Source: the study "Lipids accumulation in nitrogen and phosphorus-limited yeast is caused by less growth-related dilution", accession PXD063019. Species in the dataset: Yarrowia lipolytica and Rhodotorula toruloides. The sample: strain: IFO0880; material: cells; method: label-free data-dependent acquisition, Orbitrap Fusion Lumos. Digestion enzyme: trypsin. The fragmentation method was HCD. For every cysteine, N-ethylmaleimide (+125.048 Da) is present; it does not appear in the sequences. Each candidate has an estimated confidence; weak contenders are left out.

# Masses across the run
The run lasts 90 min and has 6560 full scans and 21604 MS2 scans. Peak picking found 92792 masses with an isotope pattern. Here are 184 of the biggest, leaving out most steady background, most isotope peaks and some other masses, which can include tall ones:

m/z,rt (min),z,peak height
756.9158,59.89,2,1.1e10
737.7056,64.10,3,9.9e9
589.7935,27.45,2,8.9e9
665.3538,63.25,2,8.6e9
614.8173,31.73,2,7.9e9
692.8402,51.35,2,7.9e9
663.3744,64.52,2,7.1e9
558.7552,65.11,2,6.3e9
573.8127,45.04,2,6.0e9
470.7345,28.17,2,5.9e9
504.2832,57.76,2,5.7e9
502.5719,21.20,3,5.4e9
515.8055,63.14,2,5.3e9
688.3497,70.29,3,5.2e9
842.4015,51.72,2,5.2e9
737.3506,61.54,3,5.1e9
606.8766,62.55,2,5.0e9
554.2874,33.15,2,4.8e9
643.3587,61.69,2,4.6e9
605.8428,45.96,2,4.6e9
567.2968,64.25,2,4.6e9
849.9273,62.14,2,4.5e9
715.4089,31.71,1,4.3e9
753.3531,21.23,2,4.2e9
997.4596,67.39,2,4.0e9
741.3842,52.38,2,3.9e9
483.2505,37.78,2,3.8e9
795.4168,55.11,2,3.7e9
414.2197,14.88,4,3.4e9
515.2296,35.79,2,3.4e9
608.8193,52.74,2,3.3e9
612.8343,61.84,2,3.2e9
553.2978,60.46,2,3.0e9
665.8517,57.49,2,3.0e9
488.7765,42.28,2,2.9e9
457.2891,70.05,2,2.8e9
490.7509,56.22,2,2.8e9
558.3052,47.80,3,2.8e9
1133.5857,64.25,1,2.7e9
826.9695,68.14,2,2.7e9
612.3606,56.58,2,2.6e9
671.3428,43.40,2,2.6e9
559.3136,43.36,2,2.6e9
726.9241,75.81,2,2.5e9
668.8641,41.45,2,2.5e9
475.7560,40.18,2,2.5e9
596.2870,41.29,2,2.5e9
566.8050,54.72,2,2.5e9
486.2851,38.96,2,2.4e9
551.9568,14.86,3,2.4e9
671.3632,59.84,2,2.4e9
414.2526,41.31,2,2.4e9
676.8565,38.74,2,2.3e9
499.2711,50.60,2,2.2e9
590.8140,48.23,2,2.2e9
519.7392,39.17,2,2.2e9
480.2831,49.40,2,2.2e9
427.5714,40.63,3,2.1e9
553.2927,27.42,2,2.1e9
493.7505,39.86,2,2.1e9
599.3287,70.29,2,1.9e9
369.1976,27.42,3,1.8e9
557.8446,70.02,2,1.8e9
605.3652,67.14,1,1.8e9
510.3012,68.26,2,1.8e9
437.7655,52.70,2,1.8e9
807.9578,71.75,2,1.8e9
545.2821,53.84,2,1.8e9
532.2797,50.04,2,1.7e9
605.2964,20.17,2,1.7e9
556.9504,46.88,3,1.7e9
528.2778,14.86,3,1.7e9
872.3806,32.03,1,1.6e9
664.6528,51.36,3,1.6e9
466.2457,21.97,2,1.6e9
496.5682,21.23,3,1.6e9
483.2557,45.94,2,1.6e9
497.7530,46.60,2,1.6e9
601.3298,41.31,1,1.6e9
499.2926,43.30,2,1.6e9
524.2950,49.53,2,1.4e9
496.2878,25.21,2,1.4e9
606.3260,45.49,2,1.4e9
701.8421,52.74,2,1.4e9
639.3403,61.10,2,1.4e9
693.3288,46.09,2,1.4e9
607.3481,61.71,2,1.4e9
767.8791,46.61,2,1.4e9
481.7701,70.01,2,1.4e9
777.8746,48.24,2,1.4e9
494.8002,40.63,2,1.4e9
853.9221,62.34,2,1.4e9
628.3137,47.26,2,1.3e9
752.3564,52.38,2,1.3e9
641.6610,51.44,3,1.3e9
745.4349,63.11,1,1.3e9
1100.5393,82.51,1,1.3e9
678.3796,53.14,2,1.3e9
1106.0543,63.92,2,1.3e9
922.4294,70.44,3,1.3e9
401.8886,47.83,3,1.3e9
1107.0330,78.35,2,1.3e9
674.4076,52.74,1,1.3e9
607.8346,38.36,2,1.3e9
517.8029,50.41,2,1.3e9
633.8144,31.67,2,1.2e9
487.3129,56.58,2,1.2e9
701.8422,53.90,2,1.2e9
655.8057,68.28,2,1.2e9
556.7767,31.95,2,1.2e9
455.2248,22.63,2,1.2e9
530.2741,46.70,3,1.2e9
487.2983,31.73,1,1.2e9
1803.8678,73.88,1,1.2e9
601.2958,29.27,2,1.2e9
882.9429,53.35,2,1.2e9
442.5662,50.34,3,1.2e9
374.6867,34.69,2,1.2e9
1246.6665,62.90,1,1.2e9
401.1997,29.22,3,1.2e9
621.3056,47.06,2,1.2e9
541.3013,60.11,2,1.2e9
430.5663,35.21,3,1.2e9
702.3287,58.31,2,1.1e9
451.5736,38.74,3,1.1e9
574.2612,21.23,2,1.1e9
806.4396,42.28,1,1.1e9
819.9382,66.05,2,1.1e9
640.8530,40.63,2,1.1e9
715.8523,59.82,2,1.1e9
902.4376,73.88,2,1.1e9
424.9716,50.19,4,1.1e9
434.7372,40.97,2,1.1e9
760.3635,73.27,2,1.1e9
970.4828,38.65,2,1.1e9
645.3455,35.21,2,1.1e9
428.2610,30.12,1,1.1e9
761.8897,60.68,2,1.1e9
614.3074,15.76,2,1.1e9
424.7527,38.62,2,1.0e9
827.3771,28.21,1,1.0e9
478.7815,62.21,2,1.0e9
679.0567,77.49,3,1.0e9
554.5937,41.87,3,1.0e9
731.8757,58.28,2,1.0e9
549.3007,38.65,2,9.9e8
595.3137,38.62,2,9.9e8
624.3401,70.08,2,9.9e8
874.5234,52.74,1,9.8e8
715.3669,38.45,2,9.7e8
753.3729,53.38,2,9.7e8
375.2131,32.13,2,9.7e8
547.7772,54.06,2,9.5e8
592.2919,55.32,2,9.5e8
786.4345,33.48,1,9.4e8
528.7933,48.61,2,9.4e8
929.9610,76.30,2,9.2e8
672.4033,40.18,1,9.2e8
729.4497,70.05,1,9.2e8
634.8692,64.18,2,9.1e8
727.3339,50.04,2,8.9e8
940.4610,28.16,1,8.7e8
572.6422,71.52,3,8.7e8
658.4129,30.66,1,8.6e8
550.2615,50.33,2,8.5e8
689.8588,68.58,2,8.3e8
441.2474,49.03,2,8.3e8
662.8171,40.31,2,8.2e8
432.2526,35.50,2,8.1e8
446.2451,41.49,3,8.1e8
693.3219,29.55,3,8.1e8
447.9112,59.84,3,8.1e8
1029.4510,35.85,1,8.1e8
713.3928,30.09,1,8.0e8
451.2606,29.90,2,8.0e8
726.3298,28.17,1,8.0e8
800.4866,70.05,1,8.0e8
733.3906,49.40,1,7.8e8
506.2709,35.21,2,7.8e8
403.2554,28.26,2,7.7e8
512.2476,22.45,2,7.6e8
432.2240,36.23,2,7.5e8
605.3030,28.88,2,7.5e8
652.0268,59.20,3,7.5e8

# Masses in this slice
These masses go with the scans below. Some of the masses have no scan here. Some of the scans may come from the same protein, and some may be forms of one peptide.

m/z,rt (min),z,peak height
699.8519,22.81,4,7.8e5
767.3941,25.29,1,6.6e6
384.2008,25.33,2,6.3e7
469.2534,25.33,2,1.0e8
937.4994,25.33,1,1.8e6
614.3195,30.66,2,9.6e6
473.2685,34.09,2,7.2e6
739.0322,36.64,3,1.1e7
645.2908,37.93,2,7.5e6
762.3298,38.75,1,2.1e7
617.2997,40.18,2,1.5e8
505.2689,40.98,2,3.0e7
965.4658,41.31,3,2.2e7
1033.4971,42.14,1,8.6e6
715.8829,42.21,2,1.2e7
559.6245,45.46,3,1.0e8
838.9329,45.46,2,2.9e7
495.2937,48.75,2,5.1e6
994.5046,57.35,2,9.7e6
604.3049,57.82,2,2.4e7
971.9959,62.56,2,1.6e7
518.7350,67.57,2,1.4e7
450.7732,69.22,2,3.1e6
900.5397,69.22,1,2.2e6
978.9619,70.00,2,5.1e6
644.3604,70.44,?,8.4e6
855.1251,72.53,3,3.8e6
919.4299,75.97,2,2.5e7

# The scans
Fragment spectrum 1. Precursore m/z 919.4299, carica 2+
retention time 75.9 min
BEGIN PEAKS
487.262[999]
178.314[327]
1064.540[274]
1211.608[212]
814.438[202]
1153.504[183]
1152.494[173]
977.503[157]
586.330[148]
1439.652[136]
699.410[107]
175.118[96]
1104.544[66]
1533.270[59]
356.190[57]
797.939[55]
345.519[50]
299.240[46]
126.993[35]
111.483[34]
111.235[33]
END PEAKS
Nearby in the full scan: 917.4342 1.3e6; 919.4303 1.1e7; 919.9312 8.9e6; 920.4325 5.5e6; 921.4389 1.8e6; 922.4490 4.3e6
Best candidate: GLNNCFSYDLVPSQR
Estimated confidence: 99%
Fragment annotation:
175.118 y1 +R
487.262 y4 +PSQ
586.330 y5 +V
699.410 y6 +L
814.438 y7 +D
977.503 y8 +Y
1064.540 y9 +S
1211.608 y10 +F
1439.652 y11 +C

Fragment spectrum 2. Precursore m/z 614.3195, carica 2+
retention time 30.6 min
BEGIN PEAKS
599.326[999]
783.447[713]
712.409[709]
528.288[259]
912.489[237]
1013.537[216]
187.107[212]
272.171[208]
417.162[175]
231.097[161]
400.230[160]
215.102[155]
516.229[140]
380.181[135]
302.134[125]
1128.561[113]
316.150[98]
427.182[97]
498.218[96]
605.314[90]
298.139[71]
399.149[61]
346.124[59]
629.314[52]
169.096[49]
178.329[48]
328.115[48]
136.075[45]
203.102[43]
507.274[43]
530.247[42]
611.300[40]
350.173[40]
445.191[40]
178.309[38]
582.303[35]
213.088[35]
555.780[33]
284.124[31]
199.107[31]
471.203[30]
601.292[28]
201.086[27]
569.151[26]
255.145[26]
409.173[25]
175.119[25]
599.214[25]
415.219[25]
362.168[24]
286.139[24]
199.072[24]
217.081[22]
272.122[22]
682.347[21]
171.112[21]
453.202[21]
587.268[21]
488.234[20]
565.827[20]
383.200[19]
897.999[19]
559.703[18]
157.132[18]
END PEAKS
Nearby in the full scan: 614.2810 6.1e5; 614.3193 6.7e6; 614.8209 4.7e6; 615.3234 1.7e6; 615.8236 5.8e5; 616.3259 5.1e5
Best candidate: VDTEAIAQQPR
Estimated confidence: 99%
Fragment annotation:
175.119 y1 +R
272.171 y2 +P
400.230 y3 +Q
528.288 y4 +Q
599.326 y5 +A
712.409 y6 +I
783.447 y7 +A
912.489 y8 +E
1013.537 y9 +T
507.274 y9 2+
1128.561 y10 +D
215.102 b2 +VD
316.150 b3 +T
445.191 b4 +E
516.229 b5 +A
629.314 b6 +I
255.145 y2-NH3
383.200 y3-NH3
582.303 y5-NH3
555.780 y10-H2O 2+
298.139 b3-H2O
427.182 b4-H2O
498.218 b5-H2O
611.300 b6-H2O
187.107 a2
488.234 a5
605.314 prec-H2O 2+
199.072 DT-H2O internal
201.086 EA internal
203.102 TE-CO internal
213.088 TE-H2O internal
217.081 DT internal
231.097 TE internal
284.124 TEA-H2O internal
302.134 TEA internal
328.115 DTE-H2O internal
346.124 DTE internal
415.219 TEAI internal
417.162 DTEA internal

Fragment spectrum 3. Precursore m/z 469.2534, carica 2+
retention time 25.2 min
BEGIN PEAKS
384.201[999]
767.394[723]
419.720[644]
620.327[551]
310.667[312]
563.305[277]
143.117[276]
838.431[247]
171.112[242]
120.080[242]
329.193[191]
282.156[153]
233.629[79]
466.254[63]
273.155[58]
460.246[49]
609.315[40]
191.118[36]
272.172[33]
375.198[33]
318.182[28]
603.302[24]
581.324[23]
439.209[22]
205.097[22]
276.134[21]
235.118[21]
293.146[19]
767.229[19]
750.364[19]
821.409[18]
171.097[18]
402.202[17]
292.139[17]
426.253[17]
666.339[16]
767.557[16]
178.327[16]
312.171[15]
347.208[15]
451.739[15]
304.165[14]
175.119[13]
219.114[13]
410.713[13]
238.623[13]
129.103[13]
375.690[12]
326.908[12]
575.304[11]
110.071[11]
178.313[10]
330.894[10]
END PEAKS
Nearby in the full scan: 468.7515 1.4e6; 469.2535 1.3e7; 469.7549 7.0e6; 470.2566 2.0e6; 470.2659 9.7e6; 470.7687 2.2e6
Best candidate: VAFGPHGPR
Estimated confidence: 99%
Fragment annotation:
175.119 y1 +R
272.172 y2 +P
329.193 y3 +G
466.254 y4 +H
233.629 y4 2+
563.305 y5 +P
282.156 y5 2+
620.327 y6 +G
310.667 y6 2+
767.394 y7 +F
384.201 y7 2+
838.431 y8 +A
419.720 y8 2+
171.112 b2 +VA
318.182 b3 +F
375.198 b4 +G
609.315 b6 +PH
666.339 b7 +G
603.302 y6-NH3
750.364 y7-NH3
375.690 y7-NH3 2+
821.409 y8-NH3
143.117 a2
347.208 a4
460.246 prec-H2O 2+
191.118 AF-CO internal
205.097 FG internal
219.114 AF internal
235.118 PH internal
276.134 AFG internal
292.139 GPH internal
439.209 FGPH internal
110.071 immonium H
120.080 immonium F

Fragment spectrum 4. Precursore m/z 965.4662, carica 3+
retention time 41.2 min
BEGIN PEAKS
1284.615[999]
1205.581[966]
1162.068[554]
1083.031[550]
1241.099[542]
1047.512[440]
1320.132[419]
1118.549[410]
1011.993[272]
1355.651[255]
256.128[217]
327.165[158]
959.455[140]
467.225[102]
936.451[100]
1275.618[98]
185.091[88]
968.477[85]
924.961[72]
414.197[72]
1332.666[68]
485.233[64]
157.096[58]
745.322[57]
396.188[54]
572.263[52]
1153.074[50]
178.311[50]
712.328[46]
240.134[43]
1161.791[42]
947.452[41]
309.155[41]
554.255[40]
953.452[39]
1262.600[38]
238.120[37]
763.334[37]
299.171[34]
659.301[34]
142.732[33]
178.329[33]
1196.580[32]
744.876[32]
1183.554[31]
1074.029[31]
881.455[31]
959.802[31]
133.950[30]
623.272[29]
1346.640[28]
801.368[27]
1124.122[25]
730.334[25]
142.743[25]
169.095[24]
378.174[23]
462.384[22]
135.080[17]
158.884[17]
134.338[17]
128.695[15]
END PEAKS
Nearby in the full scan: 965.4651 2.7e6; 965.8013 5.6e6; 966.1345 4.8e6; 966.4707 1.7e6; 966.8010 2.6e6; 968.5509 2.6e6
Best candidate: SPAASASSAAASSSSSVRPSTPGAFSTNTPR
Estimated confidence: 99%
Fragment annotation:
1047.512 y10
1332.666 y13 +PST
744.876 y14 2+ +R
881.455 y17 2+ +SSV
924.961 y18 2+ +S
968.477 y19 2+ +S
1011.993 y20 2+ +S
1083.031 y22 2+ +AA
1118.549 y23 2+ +A
1162.068 y24 2+ +S
1205.581 y25 2+ +S
1241.099 y26 2+ +A
1284.615 y27 2+ +S
1320.132 y28 2+ +A
1355.651 y29 2+ +A
936.451 y30 3+ +P
185.091 b2 +SP
256.128 b3 +A
327.165 b4 +A
414.197 b5 +S
485.233 b6 +A
572.263 b7 +S
659.301 b8 +S
730.334 b9 +A
801.368 b10 +A
1074.029 y22-H2O 2+
1196.580 y25-H2O 2+
1275.618 y27-H2O 2+
1346.640 y29-H2O 2+
238.120 b3-H2O
309.155 b4-H2O
396.188 b5-H2O
467.225 b6-H2O
554.255 b7-H2O
712.328 b9-H2O
157.096 a2
299.171 a4
169.095 PA internal
240.134 PAA internal

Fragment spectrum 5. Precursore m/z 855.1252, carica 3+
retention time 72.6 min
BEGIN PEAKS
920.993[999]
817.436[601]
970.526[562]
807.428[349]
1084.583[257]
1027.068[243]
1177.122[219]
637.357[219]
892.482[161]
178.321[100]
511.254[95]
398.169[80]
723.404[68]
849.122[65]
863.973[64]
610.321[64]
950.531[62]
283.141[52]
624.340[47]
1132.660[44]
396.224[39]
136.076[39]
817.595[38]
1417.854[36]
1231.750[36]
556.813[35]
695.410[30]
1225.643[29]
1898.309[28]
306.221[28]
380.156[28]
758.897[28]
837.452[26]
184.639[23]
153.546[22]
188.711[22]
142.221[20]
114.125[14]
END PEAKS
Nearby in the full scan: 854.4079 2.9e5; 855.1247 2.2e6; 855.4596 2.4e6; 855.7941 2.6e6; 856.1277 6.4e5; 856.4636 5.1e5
Best candidate: LPGQDLVGGLPGADAYARPVISSGPR
Estimated confidence: 90%
Fragment annotation:
637.357 y12 2+
758.897 y15 2+ +GAD
807.428 y16 2+ +P
863.973 y17 2+ +L
892.482 y18 2+ +G
920.993 y19 2+ +G
970.526 y20 2+ +V
1027.068 y21 2+ +L
1084.583 y22 2+ +D
1177.122 y24 2+ +GQ
1225.643 y25 2+ +P
817.436 y25 3+
396.224 b4
511.254 b5 +D
624.340 b6 +L
723.404 b7 +V
837.452 b9 +GG
950.531 b10 +L
695.410 a7
849.122 prec-H2O 3+
283.141 PGQ internal
398.169 PGQD internal
610.321 PGQDLV internal
136.076 immonium Y

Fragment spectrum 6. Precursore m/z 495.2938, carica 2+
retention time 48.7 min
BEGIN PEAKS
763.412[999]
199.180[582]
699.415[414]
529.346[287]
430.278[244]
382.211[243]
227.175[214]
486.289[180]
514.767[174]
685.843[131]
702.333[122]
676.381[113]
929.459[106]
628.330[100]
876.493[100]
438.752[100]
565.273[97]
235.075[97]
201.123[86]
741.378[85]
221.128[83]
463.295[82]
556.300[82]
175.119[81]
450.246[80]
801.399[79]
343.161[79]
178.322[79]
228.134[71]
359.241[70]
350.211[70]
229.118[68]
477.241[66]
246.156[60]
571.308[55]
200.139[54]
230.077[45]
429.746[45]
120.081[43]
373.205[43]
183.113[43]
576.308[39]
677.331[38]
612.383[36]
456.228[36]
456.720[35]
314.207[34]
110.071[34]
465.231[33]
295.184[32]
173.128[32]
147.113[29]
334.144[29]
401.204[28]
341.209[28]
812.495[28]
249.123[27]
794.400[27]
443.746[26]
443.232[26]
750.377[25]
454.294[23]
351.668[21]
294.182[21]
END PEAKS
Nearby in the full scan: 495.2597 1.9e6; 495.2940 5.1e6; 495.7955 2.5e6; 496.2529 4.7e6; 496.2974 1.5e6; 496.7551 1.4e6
Best candidate: LLSM[+15.9949]VALAR
Estimated confidence: 99%
Fragment annotation:
175.119 y1 +R
246.156 y2 +A
359.241 y3 +L
430.278 y4 +A
529.346 y5 +V
676.381 y6 +M[+15.9949]
763.412 y7 +S
382.211 y7 2+
876.493 y8 +L
438.752 y8 2+
227.175 b2 +LL
314.207 b3 +S
612.383 y6-CH4SO
699.415 y7-CH4SO
350.211 y7-CH4SO 2+
373.205 y7-H2O 2+
812.495 y8-CH4SO
429.746 y8-H2O 2+
443.232 b4-H2O
199.180 a2
463.295 prec-CH4SO 2+
486.289 prec-H2O 2+
173.128 LS-CO internal
183.113 LS-H2O internal
201.123 LS internal
235.075 SM[+15.9949] internal
334.144 SM[+15.9949]V internal

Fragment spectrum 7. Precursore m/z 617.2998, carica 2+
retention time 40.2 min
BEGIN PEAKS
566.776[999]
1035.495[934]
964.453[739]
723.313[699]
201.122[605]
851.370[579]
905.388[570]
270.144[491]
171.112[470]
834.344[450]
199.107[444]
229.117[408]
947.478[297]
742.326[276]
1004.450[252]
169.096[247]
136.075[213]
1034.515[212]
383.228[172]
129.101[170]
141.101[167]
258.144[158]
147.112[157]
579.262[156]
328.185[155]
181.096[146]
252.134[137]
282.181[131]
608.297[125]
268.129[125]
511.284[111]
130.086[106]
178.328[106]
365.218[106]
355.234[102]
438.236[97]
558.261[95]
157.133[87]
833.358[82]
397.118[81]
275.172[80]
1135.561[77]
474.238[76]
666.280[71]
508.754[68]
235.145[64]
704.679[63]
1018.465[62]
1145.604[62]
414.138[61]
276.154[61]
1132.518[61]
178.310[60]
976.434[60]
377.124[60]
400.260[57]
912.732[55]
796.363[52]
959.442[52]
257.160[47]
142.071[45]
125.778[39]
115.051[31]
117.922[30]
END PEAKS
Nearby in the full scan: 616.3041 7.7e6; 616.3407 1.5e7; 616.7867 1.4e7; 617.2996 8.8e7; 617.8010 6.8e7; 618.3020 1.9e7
Best candidate: TPALQGCYQK
Estimated confidence: 99%
Fragment annotation:
147.112 y1 +K
275.172 y2 +Q
438.236 y3 +Y
723.313 y5 +GC
851.370 y6 +Q
964.453 y7 +L
1035.495 y8 +A
566.776 y9 2+ +P
199.107 b2 +TP
270.144 b3 +A
383.228 b4 +L
511.284 b5 +Q
796.363 b7 +GC
129.101 y1-H2O
130.086 y1-NH3
257.160 y2-H2O
258.144 y2-NH3
834.344 y6-NH3
1018.465 y8-NH3
558.261 y9-NH3 2+
181.096 b2-H2O
252.134 b3-H2O
365.218 b4-H2O
171.112 a2
355.234 a4
608.297 prec-H2O 2+
141.101 PA-CO internal
169.096 PA internal
282.181 PAL internal
136.075 immonium Y

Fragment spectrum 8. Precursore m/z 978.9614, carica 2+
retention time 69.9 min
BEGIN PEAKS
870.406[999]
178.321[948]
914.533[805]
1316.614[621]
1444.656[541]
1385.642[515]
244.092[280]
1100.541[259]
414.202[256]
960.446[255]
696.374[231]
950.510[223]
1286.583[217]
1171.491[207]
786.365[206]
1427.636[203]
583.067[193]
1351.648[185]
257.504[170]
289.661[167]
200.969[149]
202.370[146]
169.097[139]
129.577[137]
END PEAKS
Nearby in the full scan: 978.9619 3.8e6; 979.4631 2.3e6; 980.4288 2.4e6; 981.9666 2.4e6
Best candidate: not identified

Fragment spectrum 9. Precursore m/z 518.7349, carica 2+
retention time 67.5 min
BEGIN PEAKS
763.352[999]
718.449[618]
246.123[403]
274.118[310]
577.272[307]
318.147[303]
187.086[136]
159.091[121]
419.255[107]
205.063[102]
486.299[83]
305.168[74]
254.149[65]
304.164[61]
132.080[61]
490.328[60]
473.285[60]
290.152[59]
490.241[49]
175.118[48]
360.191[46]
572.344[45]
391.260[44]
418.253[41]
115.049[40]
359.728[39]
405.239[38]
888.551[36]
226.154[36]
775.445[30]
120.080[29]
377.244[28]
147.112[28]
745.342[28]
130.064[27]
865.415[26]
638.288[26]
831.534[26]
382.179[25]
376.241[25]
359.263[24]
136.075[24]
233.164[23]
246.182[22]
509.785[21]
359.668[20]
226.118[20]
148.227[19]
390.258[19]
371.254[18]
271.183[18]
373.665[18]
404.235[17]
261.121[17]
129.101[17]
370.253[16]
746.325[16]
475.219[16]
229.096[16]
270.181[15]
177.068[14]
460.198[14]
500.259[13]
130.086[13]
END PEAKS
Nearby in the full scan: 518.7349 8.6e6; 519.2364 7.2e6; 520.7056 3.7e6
Best candidate: SWWSWER
Estimated confidence: 99%
Fragment annotation:
175.118 y1 +R
304.164 y2 +E
490.241 y3 +W
577.272 y4 +S
763.352 y5 +W
382.179 y5 2+
475.219 y6 2+ +W
274.118 b2 +SW
460.198 b3 +W
745.342 y5-H2O
746.325 y5-NH3
373.665 y5-NH3 2+
246.123 a2
159.091 immonium W

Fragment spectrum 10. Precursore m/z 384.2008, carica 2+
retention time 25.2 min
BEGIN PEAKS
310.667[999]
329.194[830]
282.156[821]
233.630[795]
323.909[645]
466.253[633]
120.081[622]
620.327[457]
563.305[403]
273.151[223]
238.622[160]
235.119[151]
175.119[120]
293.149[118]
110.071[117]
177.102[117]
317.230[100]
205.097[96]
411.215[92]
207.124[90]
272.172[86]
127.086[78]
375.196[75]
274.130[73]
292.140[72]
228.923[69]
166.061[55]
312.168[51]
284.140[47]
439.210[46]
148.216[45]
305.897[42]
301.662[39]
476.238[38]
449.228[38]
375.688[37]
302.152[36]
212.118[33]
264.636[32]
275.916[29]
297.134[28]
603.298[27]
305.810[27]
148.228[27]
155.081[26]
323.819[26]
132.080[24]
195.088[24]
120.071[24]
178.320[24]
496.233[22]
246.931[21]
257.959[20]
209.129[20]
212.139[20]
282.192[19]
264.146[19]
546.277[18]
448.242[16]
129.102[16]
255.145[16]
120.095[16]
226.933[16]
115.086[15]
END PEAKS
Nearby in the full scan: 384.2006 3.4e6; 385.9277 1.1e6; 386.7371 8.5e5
Compared with scan 3, the neutral mass is about 170.11 Da lighter. The two peak together, so the shorter may have broken off the longer in the ion source. The peaks in common include that scan's y2, y3, y4, y4 2+, y5, y5 2+, y6 and y6 2+. Shifted by that mass: scan 3's b4 to 205.097 (b2 here), b6 to 439.210 (b4 here), b7 to 496.233 (b5 here).
Best candidate: FGPHGPR
Estimated confidence: 99%
Fragment annotation:
175.119 y1 +R
272.172 y2 +P
329.194 y3 +G
466.253 y4 +H
233.630 y4 2+
563.305 y5 +P
282.156 y5 2+
620.327 y6 +G
310.667 y6 2+
205.097 b2 +FG
302.152 b3 +P
439.210 b4 +H
496.233 b5 +G
255.145 y2-NH3
312.168 y3-NH3
448.242 y4-H2O
449.228 y4-NH3
546.277 y5-NH3
603.298 y6-NH3
284.140 b3-H2O
177.102 a2
411.215 a4
375.196 prec-H2O 2+
375.688 prec-NH3 2+
127.086 GP-CO internal
155.081 GP internal
195.088 HG internal
207.124 PH-CO internal
235.119 PH internal
292.140 GPH internal
110.071 immonium H
120.081 immonium F

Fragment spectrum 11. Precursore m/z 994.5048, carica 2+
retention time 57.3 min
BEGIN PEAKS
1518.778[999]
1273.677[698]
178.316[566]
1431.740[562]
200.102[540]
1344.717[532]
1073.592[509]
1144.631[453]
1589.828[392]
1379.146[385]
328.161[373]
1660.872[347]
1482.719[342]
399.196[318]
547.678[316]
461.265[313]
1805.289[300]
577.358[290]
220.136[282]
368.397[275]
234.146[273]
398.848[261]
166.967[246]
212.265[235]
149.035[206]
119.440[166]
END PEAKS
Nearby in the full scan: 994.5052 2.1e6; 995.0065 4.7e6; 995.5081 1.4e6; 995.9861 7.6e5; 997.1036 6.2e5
Best candidate: AQQAASSAQ[+0.9840]ATAQQALAGVSK
Estimated confidence: 99%
Fragment annotation:
234.146 y2 +SK
461.265 y5 +AGV
1073.592 y11
1144.631 y12 +A
1273.677 y13 +Q[+0.9840]
1344.717 y14 +A
1431.740 y15 +S
1518.778 y16 +S
1589.828 y17 +A
1660.872 y18 +A
200.102 b2 +AQ
328.161 b3 +Q
399.196 b4 +A

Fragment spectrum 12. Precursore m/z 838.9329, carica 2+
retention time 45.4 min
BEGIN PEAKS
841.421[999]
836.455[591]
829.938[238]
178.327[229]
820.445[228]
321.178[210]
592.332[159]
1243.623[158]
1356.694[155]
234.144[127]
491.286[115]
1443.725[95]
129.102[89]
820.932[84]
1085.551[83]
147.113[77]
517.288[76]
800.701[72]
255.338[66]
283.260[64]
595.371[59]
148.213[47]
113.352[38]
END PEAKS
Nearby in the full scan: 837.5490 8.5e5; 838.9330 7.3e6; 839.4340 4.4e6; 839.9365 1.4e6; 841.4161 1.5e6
Best candidate: LREQQADPFTGLSSK
Estimated confidence: 99%
Fragment annotation:
147.113 y1 +K
234.144 y2 +S
321.178 y3 +S
491.286 y5 +GL
592.332 y6 +T
836.455 y8 +PF
841.421 b7
1085.551 b9 +PF
1243.623 b11 +TG
1356.694 b12 +L
1443.725 b13 +S
129.102 y1-H2O
829.938 prec-H2O 2+

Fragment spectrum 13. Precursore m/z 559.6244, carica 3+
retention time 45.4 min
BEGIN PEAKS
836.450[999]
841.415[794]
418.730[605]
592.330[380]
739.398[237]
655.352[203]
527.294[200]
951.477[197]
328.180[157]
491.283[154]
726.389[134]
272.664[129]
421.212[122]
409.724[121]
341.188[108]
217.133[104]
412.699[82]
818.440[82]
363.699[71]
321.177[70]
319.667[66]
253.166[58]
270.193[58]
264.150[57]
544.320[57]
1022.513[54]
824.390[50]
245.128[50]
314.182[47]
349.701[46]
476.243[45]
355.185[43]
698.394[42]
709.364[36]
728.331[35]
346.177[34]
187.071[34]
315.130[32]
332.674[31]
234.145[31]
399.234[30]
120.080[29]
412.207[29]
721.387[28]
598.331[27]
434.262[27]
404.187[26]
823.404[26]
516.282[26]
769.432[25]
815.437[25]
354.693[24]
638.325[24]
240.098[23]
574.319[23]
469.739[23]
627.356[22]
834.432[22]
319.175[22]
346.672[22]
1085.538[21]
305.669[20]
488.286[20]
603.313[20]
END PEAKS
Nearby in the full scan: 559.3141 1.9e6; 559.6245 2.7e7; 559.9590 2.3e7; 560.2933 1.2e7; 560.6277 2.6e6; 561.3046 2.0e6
Same neutral mass as scan 12, in a different charge state and at about the same time. Recurring here: scan 12's b7, b9, y2, y3, y5, y6 and y8.
Best candidate: LREQQADPFTGLSSK
Estimated confidence: 99%
Fragment annotation:
234.145 y2 +SK
321.177 y3 +S
434.262 y4 +L
491.283 y5 +G
592.330 y6 +T
739.398 y7 +F
836.450 y8 +P
418.730 y8 2+
951.477 y9 +D
476.243 y9 2+
1022.513 y10 +A
270.193 b2 +LR
399.234 b3 +E
527.294 b4 +Q
264.150 b4 2+
655.352 b5 +Q
328.180 b5 2+
726.389 b6 +A
363.699 b6 2+
841.415 b7 +D
421.212 b7 2+
469.739 b8 2+ +P
1085.538 b9 +F
574.319 y6-H2O
721.387 y7-H2O
818.440 y8-H2O
409.724 y8-H2O 2+
253.166 b2-NH3
638.325 b5-NH3
319.175 b5-H2O 2+
319.667 b5-NH3 2+
709.364 b6-NH3
354.693 b6-H2O 2+
355.185 b6-NH3 2+
823.404 b7-H2O
824.390 b7-NH3
412.207 b7-H2O 2+
412.699 b7-NH3 2+
627.356 a5
698.394 a6
187.071 AD internal
217.133 PF-CO internal
245.128 PF internal
315.130 QAD internal
346.177 PFT internal
516.282 PFTGL internal
603.313 PFTGLS internal
120.080 immonium F

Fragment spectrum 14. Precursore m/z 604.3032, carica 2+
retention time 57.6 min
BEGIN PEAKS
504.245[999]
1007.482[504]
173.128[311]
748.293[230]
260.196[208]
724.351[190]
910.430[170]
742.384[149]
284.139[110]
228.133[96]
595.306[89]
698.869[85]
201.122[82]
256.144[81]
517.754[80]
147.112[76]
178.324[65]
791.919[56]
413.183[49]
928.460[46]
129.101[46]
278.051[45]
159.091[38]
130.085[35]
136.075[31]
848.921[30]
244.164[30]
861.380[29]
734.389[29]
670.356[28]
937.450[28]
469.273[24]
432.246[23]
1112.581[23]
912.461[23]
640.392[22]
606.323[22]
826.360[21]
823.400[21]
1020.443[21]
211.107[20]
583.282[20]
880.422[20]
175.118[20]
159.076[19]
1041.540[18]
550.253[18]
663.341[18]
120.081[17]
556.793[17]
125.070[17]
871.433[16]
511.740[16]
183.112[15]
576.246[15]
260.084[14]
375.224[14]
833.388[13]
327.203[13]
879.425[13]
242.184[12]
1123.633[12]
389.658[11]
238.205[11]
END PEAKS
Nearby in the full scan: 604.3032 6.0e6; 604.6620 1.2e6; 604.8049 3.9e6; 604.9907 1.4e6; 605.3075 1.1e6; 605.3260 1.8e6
Best candidate: TVPWEYGDIK
Estimated confidence: 99%
Fragment annotation:
147.112 y1 +K
260.196 y2 +I
375.224 y3 +D
432.246 y4 +G
595.306 y5 +Y
724.351 y6 +E
910.430 y7 +W
1007.482 y8 +P
504.245 y8 2+
201.122 b2 +TV
833.388 b7
129.101 y1-H2O
130.085 y1-NH3
242.184 y2-H2O
183.112 b2-H2O
173.128 a2
256.144 PW-CO internal
284.139 PW internal
413.183 PWE internal
576.246 PWEY internal
748.293 PWEYGD internal
136.075 immonium Y
159.091 immonium W

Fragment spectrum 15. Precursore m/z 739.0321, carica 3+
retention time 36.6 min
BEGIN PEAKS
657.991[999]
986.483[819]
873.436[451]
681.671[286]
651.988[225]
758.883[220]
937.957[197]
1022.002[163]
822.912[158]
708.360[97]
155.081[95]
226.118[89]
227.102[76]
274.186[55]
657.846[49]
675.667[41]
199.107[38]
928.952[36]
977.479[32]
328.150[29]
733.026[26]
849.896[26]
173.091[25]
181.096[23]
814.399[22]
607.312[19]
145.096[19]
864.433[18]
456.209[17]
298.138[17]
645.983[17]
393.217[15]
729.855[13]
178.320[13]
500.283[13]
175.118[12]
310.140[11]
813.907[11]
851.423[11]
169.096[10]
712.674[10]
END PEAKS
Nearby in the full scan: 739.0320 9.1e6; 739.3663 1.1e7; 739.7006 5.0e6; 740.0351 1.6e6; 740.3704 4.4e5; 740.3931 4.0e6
Best candidate: ATAPETQTTTAVEEERPEVR
Estimated confidence: 99%
Fragment annotation:
175.118 y1 +R
274.186 y2 +V
500.283 y4 +PE
393.217 y6 2+ +ER
607.312 y10 2+
708.360 y12 2+ +TT
758.883 y13 2+ +T
822.912 y14 2+ +Q
873.436 y15 2+ +T
937.957 y16 2+ +E
986.483 y17 2+ +P
657.991 y17 3+
1022.002 y18 2+ +A
681.671 y18 3+
173.091 b2 +AT
813.907 y14-H2O 2+
814.399 y14-NH3 2+
864.433 y15-H2O 2+
928.952 y16-H2O 2+
977.479 y17-H2O 2+
155.081 b2-H2O
226.118 b3-H2O
849.896 b16-NH3 2+
145.096 a2
733.026 prec-H2O 3+
169.096 AP internal
199.107 PE-CO internal
227.102 PE internal
298.138 APE internal
310.140 PET-H2O internal
328.150 PET internal
456.209 PETQ internal

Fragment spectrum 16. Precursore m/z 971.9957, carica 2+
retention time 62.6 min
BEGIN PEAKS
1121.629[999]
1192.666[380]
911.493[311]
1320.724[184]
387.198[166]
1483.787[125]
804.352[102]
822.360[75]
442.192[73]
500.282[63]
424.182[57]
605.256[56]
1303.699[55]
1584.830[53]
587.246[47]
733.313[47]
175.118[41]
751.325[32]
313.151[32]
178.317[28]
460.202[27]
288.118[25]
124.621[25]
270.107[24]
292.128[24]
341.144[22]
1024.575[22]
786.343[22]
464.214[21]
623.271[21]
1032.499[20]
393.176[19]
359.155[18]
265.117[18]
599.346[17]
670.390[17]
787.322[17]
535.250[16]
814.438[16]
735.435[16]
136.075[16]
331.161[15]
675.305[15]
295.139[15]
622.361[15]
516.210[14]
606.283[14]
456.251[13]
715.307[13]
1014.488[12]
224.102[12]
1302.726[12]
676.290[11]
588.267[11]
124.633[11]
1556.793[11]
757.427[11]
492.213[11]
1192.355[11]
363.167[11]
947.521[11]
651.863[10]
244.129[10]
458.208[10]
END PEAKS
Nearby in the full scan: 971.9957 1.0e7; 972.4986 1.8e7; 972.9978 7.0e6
Best candidate: ESAATYQAPLPGSAVLPDR
Estimated confidence: 99%
Fragment annotation:
175.118 y1 +R
387.198 y3 +PD
500.282 y4 +L
599.346 y5 +V
670.390 y6 +A
814.438 y8 +GS
911.493 y9 +P
456.251 y9 2+
1024.575 y10 +L
1121.629 y11 +P
1192.666 y12 +A
1320.724 y13 +Q
1483.787 y14 +Y
1584.830 y15 +T
288.118 b3 +ESA
359.155 b4 +A
460.202 b5 +T
623.271 b6 +Y
751.325 b7 +Q
822.360 b8 +A
1032.499 b10 +PL
1556.793 b16
1303.699 y13-NH3
651.863 y13-H2O 2+
270.107 b3-H2O
341.144 b4-H2O
442.192 b5-H2O
605.256 b6-H2O
733.313 b7-H2O
804.352 b8-H2O
1014.488 b10-H2O
331.161 a4
244.129 AAT internal
265.117 TY internal
292.128 YQ internal
313.151 PGSA internal
363.167 YQA internal
393.176 TYQ internal
464.214 ATYQ internal
136.075 immonium Y

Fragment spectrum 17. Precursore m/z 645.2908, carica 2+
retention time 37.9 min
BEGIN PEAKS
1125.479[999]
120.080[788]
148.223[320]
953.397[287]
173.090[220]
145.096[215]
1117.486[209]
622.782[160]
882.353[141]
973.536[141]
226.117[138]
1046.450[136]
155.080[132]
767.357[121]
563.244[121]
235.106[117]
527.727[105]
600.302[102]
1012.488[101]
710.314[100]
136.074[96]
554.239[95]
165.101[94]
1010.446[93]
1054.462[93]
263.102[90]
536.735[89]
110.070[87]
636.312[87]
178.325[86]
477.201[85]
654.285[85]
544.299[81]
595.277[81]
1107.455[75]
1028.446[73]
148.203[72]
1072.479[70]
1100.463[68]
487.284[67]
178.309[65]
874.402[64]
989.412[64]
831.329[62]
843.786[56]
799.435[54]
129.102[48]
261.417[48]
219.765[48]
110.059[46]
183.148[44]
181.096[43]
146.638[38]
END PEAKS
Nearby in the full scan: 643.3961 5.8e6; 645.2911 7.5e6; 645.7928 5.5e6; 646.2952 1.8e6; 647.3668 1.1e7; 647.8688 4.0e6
Best candidate: ATAGDTHLGGQDF
Estimated confidence: 90%
Fragment annotation:
874.402 y8
1046.450 y10 +GD
1117.486 y11 +A
173.090 b2 +AT
654.285 b7
767.357 b8 +L
263.102 y2-H2O
1028.446 y10-H2O
1100.463 y11-NH3
155.080 b2-H2O
226.117 b3-H2O
1107.455 b12-NH3
554.239 b12-NH3 2+
145.096 a2
110.070 immonium H
120.080 immonium F

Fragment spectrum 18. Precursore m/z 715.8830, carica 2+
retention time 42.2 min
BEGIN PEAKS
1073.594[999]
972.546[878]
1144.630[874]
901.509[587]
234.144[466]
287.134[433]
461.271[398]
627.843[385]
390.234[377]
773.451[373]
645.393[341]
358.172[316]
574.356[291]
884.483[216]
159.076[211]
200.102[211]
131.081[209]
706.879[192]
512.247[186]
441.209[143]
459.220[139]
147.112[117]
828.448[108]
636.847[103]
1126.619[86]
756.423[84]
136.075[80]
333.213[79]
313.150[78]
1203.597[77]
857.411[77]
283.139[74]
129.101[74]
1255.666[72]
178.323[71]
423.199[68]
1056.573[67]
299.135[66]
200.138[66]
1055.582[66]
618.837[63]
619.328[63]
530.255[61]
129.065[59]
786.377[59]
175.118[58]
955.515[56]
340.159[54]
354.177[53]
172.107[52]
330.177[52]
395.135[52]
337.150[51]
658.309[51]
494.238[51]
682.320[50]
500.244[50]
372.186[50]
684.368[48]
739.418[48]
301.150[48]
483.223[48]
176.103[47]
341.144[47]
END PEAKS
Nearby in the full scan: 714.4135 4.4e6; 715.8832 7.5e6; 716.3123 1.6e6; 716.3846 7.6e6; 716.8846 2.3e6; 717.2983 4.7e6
Against scan 11, the neutral mass is about 557.24 Da lighter. The peaks in common include scan 11's y2, y5, y11 and y12.
Best candidate: SAQATAQQALAGVSK
Estimated confidence: 99%
Fragment annotation:
147.112 y1 +K
234.144 y2 +S
333.213 y3 +V
390.234 y4 +G
461.271 y5 +A
574.356 y6 +L
645.393 y7 +A
773.451 y8 +Q
901.509 y9 +Q
972.546 y10 +A
1073.594 y11 +T
1144.630 y12 +A
636.847 y13 2+ +Q
159.076 b2 +SA
287.134 b3 +Q
358.172 b4 +A
459.220 b5 +T
530.255 b6 +A
658.309 b7 +Q
786.377 b8 +Q
857.411 b9 +A
129.101 y1-H2O
756.423 y8-NH3
884.483 y9-NH3
955.515 y10-NH3
1055.582 y11-H2O
1056.573 y11-NH3
1126.619 y12-H2O
1255.666 y13-NH3
627.843 y13-H2O 2+
340.159 b4-H2O
341.144 b4-NH3
441.209 b5-H2O
512.247 b6-H2O
131.081 a2
330.177 a4
706.879 prec-H2O 2+
129.065 AG internal
172.107 AQ-CO internal
200.102 AQ internal
283.139 QAT-H2O internal
301.150 QAT internal
372.186 AQAT internal

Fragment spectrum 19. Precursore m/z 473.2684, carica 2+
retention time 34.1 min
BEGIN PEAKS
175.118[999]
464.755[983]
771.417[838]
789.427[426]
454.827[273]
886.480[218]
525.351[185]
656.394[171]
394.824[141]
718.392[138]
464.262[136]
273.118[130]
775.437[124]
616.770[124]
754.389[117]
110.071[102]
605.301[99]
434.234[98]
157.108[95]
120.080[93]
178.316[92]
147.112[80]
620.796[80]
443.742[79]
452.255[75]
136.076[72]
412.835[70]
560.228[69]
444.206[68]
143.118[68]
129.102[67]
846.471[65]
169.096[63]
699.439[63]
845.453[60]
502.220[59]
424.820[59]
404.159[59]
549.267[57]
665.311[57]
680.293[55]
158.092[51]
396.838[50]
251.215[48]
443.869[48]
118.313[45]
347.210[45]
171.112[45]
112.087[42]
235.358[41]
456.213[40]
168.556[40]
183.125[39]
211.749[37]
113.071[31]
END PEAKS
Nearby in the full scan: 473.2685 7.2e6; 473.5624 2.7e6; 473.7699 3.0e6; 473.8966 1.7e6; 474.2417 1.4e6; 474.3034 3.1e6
Best candidate: RALALMDR
Estimated confidence: 99%
Fragment annotation:
175.118 y1 +R
605.301 y5
718.392 y6 +L
789.427 y7 +A
525.351 b5
656.394 b6 +M
771.417 b7 +D
157.108 y1-H2O
158.092 y1-NH3
273.118 y2-NH3
404.159 y3-NH3
754.389 b7-NH3
464.262 prec-H2O 2+
464.755 prec-NH3 2+
112.087 immonium R-NH3

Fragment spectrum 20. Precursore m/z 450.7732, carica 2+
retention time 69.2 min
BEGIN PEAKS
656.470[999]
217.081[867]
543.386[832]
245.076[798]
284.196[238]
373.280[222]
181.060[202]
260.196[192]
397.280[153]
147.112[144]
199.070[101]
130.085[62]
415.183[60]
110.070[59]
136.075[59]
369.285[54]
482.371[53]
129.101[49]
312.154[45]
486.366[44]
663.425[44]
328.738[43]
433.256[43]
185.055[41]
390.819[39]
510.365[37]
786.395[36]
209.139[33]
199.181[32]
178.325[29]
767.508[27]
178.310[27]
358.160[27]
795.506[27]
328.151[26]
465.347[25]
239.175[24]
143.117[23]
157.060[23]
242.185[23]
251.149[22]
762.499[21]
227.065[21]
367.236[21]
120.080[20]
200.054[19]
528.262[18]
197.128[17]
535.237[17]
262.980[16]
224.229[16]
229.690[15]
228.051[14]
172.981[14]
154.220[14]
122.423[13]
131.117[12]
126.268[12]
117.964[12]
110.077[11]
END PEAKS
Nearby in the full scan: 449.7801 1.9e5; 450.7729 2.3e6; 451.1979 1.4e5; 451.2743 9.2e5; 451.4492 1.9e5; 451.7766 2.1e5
Best candidate: DELGILLK
Estimated confidence: 99%
Fragment annotation:
147.112 y1 +K
260.196 y2 +L
373.280 y3 +L
486.366 y4 +I
543.386 y5 +G
656.470 y6 +L
328.738 y6 2+
245.076 b2 +DE
358.160 b3 +L
415.183 b4 +G
528.262 b5 +I
129.101 y1-H2O
130.085 y1-NH3
242.185 y2-H2O
767.508 y7-H2O
227.065 b2-H2O
217.081 a2
284.196 LGI internal
397.280 LGIL internal

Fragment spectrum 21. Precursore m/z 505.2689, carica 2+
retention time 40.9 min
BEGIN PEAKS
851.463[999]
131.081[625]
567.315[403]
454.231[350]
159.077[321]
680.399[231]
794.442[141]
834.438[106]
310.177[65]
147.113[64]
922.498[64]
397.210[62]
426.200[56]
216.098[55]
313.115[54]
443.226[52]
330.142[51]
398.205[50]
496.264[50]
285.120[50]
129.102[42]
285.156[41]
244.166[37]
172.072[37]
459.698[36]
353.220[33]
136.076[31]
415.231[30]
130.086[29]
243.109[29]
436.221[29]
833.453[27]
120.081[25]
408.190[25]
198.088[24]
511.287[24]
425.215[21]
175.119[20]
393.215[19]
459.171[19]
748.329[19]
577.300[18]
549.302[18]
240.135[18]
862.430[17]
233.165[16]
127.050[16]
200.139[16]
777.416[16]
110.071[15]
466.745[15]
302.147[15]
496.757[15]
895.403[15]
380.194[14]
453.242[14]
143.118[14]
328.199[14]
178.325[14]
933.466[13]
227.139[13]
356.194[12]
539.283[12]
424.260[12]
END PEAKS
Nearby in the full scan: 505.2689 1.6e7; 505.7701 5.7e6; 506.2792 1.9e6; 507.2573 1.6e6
Best candidate: SAGNLLGSYK
Estimated confidence: 99%
Fragment annotation:
147.113 y1 +K
310.177 y2 +Y
397.210 y3 +S
454.231 y4 +G
567.315 y5 +L
680.399 y6 +L
794.442 y7 +N
851.463 y8 +G
922.498 y9 +A
159.077 b2 +SA
216.098 b3 +G
330.142 b4 +N
443.226 b5 +L
129.102 y1-H2O
130.086 y1-NH3
436.221 y4-H2O
549.302 y5-H2O
777.416 y7-NH3
833.453 y8-H2O
834.438 y8-NH3
453.242 y9-NH3 2+
198.088 b3-H2O
313.115 b4-NH3
425.215 b5-H2O
426.200 b5-NH3
539.283 b6-NH3
131.081 a2
302.147 a4
415.231 a5
496.264 prec-H2O 2+
496.757 prec-NH3 2+
172.072 GN internal
243.109 AGN internal
285.156 GNL internal
356.194 AGNL internal
136.076 immonium Y

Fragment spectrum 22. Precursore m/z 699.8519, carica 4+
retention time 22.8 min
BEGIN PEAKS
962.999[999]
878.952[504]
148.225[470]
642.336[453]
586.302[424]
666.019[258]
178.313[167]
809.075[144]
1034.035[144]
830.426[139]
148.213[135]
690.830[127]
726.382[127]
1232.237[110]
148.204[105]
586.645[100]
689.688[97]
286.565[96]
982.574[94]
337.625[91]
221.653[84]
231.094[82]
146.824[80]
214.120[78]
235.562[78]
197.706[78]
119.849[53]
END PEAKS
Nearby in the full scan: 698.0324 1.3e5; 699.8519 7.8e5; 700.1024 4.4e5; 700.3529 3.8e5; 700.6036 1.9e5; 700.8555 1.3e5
Best candidate: AAASATEQAAPAPAAAESTKPRPSSSQSR
Estimated confidence: 90%
Fragment annotation:
830.426 y16 2+
878.952 y17 2+ +P
586.302 y17 3+
962.999 y19 2+ +PA
642.336 y19 3+
666.019 y20 3+ +A
1034.035 y21 2+ +A
689.688 y21 3+
809.075 y24 3+ +TEQ
214.120 b3 +AAA

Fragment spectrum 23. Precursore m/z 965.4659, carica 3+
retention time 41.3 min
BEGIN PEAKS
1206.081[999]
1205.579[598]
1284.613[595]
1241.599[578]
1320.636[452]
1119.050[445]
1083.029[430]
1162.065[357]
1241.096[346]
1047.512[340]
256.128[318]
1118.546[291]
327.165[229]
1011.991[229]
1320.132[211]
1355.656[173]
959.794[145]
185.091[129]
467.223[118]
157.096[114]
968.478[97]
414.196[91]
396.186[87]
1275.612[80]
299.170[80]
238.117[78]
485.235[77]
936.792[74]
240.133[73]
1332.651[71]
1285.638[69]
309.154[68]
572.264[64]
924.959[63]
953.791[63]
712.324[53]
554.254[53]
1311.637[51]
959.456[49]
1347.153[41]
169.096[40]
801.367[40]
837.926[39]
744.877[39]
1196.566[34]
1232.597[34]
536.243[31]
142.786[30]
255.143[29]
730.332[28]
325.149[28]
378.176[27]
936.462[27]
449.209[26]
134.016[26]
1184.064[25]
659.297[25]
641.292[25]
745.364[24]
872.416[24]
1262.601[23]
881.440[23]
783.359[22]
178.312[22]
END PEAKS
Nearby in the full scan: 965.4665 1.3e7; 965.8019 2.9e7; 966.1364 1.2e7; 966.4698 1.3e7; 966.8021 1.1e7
Same precursor as scan 4 and at about the same time. Recurring here: that scan's y22 2+, y23 2+, y24 2+, y25 2+, y26 2+, y27 2+, y28 2+ and y29 2+.
Best candidate: SPAASASSAAASSSSSVRPSTPGAFSTNTPR
Estimated confidence: 99%
Fragment annotation:
1047.512 y10
1332.651 y13 +PST
744.877 y14 2+ +R
837.926 y16 2+ +SV
881.440 y17 2+ +S
924.959 y18 2+ +S
968.478 y19 2+ +S
1011.991 y20 2+ +S
1083.029 y22 2+ +AA
1118.546 y23 2+ +A
1162.065 y24 2+ +S
1205.579 y25 2+ +S
1241.096 y26 2+ +A
1284.613 y27 2+ +S
1320.132 y28 2+ +A
1355.656 y29 2+ +A
185.091 b2 +SP
256.128 b3 +A
327.165 b4 +A
414.196 b5 +S
485.235 b6 +A
572.264 b7 +S
659.297 b8 +S
730.332 b9 +A
801.367 b10 +A
872.416 b11 +A
255.143 y2-NH3
1196.566 y25-H2O 2+
1275.612 y27-H2O 2+
238.117 b3-H2O
309.154 b4-H2O
396.186 b5-H2O
467.223 b6-H2O
554.254 b7-H2O
641.292 b8-H2O
712.324 b9-H2O
783.359 b10-H2O
157.096 a2
299.170 a4
959.794 prec-NH3 3+
169.096 PA internal
240.133 PAA internal
1119.050 y23 2+ 13C
1206.081 y25 2+ 13C
1241.599 y26 2+ 13C
1320.636 y28 2+ 13C

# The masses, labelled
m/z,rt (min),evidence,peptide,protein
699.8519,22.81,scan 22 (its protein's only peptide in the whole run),AAASATEQAAPAPAAAESTKPRPSSSQSR,tRNA (adenine(58)-N(1))-methyltransferase non-catalytic subunit TRM6 (A0A0K3C818) (rests on one peptide)
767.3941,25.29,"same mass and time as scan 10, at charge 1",FGPHGPR,Cytochrome c oxidase subunit IV (A0A2T0AC31)
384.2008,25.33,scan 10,FGPHGPR,Cytochrome c oxidase subunit IV (A0A2T0AC31)
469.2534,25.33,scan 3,VAFGPHGPR,Cytochrome c oxidase subunit IV (A0A2T0AC31)
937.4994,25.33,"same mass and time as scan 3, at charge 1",VAFGPHGPR,Cytochrome c oxidase subunit IV (A0A2T0AC31)
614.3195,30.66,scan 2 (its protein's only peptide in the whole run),VDTEAIAQQPR,Uncharacterized protein (A0A0K3CV85) (rests on one peptide)
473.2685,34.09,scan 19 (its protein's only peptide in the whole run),RALALMDR,Dipeptidase (A0A0K3C6L1) (rests on one peptide)
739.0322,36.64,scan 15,ATAPETQTTTAVEEERPEVR,BY PROTMAP: gi|472587901|gb|EMS25397.1| 37S ribosomal protein [Rhodosporidium toruloides NP11] gi|647401595|emb|CDR47950.1| RHTO0S15e04082g1_1 [Rhodosporidium toruloides] (A0A0K3CEH6)
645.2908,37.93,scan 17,ATAGDTHLGGQDF,non-chaperonin molecular chaperone ATPase (A0A1D8N359)
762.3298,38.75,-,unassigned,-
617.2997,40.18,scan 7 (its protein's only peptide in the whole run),TPALQGCYQK,BY PROTMAP: gi|342320993|gb|EGU12931.1| Shy11 [Rhodotorula glutinis ATCC 204091] (A0A0K3CB94) (rests on one peptide)
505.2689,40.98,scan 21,SAGNLLGSYK,F-type H+-transporting ATPase subunit g (A0A0K3C563)
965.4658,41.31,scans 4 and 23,SPAASASSAAASSSSSVRPSTPGAFSTNTPR,Restriction endonuclease type II-like protein (A0A0K3C8T5)
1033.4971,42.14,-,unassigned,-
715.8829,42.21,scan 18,SAQATAQQALAGVSK,F-type H+-transporting ATPase subunit g (A0A0K3C563)
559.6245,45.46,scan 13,LREQQADPFTGLSSK,Cytochrome c oxidase subunit IV (A0A2T0AC31)
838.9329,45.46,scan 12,LREQQADPFTGLSSK,Cytochrome c oxidase subunit IV (A0A2T0AC31)
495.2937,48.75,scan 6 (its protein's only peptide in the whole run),LLSM[+15.9949]VALAR,50S ribosomal protein L22 (A0A0K3CLZ4) (rests on one peptide)
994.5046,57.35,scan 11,AQQAASSAQ[+0.9840]ATAQQALAGVSK,F-type H+-transporting ATPase subunit g (A0A0K3C563)
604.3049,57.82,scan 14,TVPWEYGDIK,Restriction endonuclease type II-like protein (A0A0K3C8T5)
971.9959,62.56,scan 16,ESAATYQAPLPGSAVLPDR,BY PROTMAP: gi|472587901|gb|EMS25397.1| 37S ribosomal protein [Rhodosporidium toruloides NP11] gi|647401595|emb|CDR47950.1| RHTO0S15e04082g1_1 [Rhodosporidium toruloides] (A0A0K3CEH6)
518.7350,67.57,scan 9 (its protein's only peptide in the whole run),SWWSWER,Formin binding protein (A0A511KDQ1) (rests on one peptide)
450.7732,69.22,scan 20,DELGILLK,"Cytochrome c oxidase subunit 6, mitochondrial (A0A061BFE8)"
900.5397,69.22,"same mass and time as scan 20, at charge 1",DELGILLK,"Cytochrome c oxidase subunit 6, mitochondrial (A0A061BFE8)"
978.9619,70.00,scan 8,unassigned,-
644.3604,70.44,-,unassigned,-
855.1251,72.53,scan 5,LPGQDLVGGLPGADAYARPVISSGPR,BY PROTMAP: gi|472587901|gb|EMS25397.1| 37S ribosomal protein [Rhodosporidium toruloides NP11] gi|647401595|emb|CDR47950.1| RHTO0S15e04082g1_1 [Rhodosporidium toruloides] (A0A0K3CEH6)
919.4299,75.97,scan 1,GLNNCFSYDLVPSQR,"Cytochrome c oxidase subunit 6, mitochondrial (A0A061BFE8)"

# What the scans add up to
- Scans 1 and 20: 2 peptides of Cytochrome c oxidase subunit 6, mitochondrial (RHTO0S_19e02300g, A0A061BFE8). These scans cover residues 59-73 and 120-127 of its 134 residues.
- Scans 3, 10, 12 and 13: 3 peptides of Cytochrome c oxidase subunit IV (AAT19DRAFT_13628, A0A2T0AC31). These scans cover residues 72-80 and 131-145 of its 155 residues.
- Scans 4, 14 and 23: 2 peptides of Restriction endonuclease type II-like protein (FGENESH: predicted gene_2.82, A0A0K3C8T5). These scans cover residues 10-40 and 128-137 of its 332 residues.
- Scans 5, 15 and 16: 3 peptides of BY PROTMAP: gi|472587901|gb|EMS25397.1| 37S ribosomal protein [Rhodosporidium toruloides NP11] gi|647401595|emb|CDR47950.1| RHTO0S15e04082g1_1 [Rhodosporidium toruloides] (FGENESH: predicted gene_7.370, A0A0K3CEH6). These scans cover residues 29-67 and 74-99 of its 257 residues.
- Scans 11, 18 and 21: 3 peptides of F-type H+-transporting ATPase subunit g (FGENESH: predicted gene_1.635, A0A0K3C563). These scans cover residues 30-60 of its 165 residues.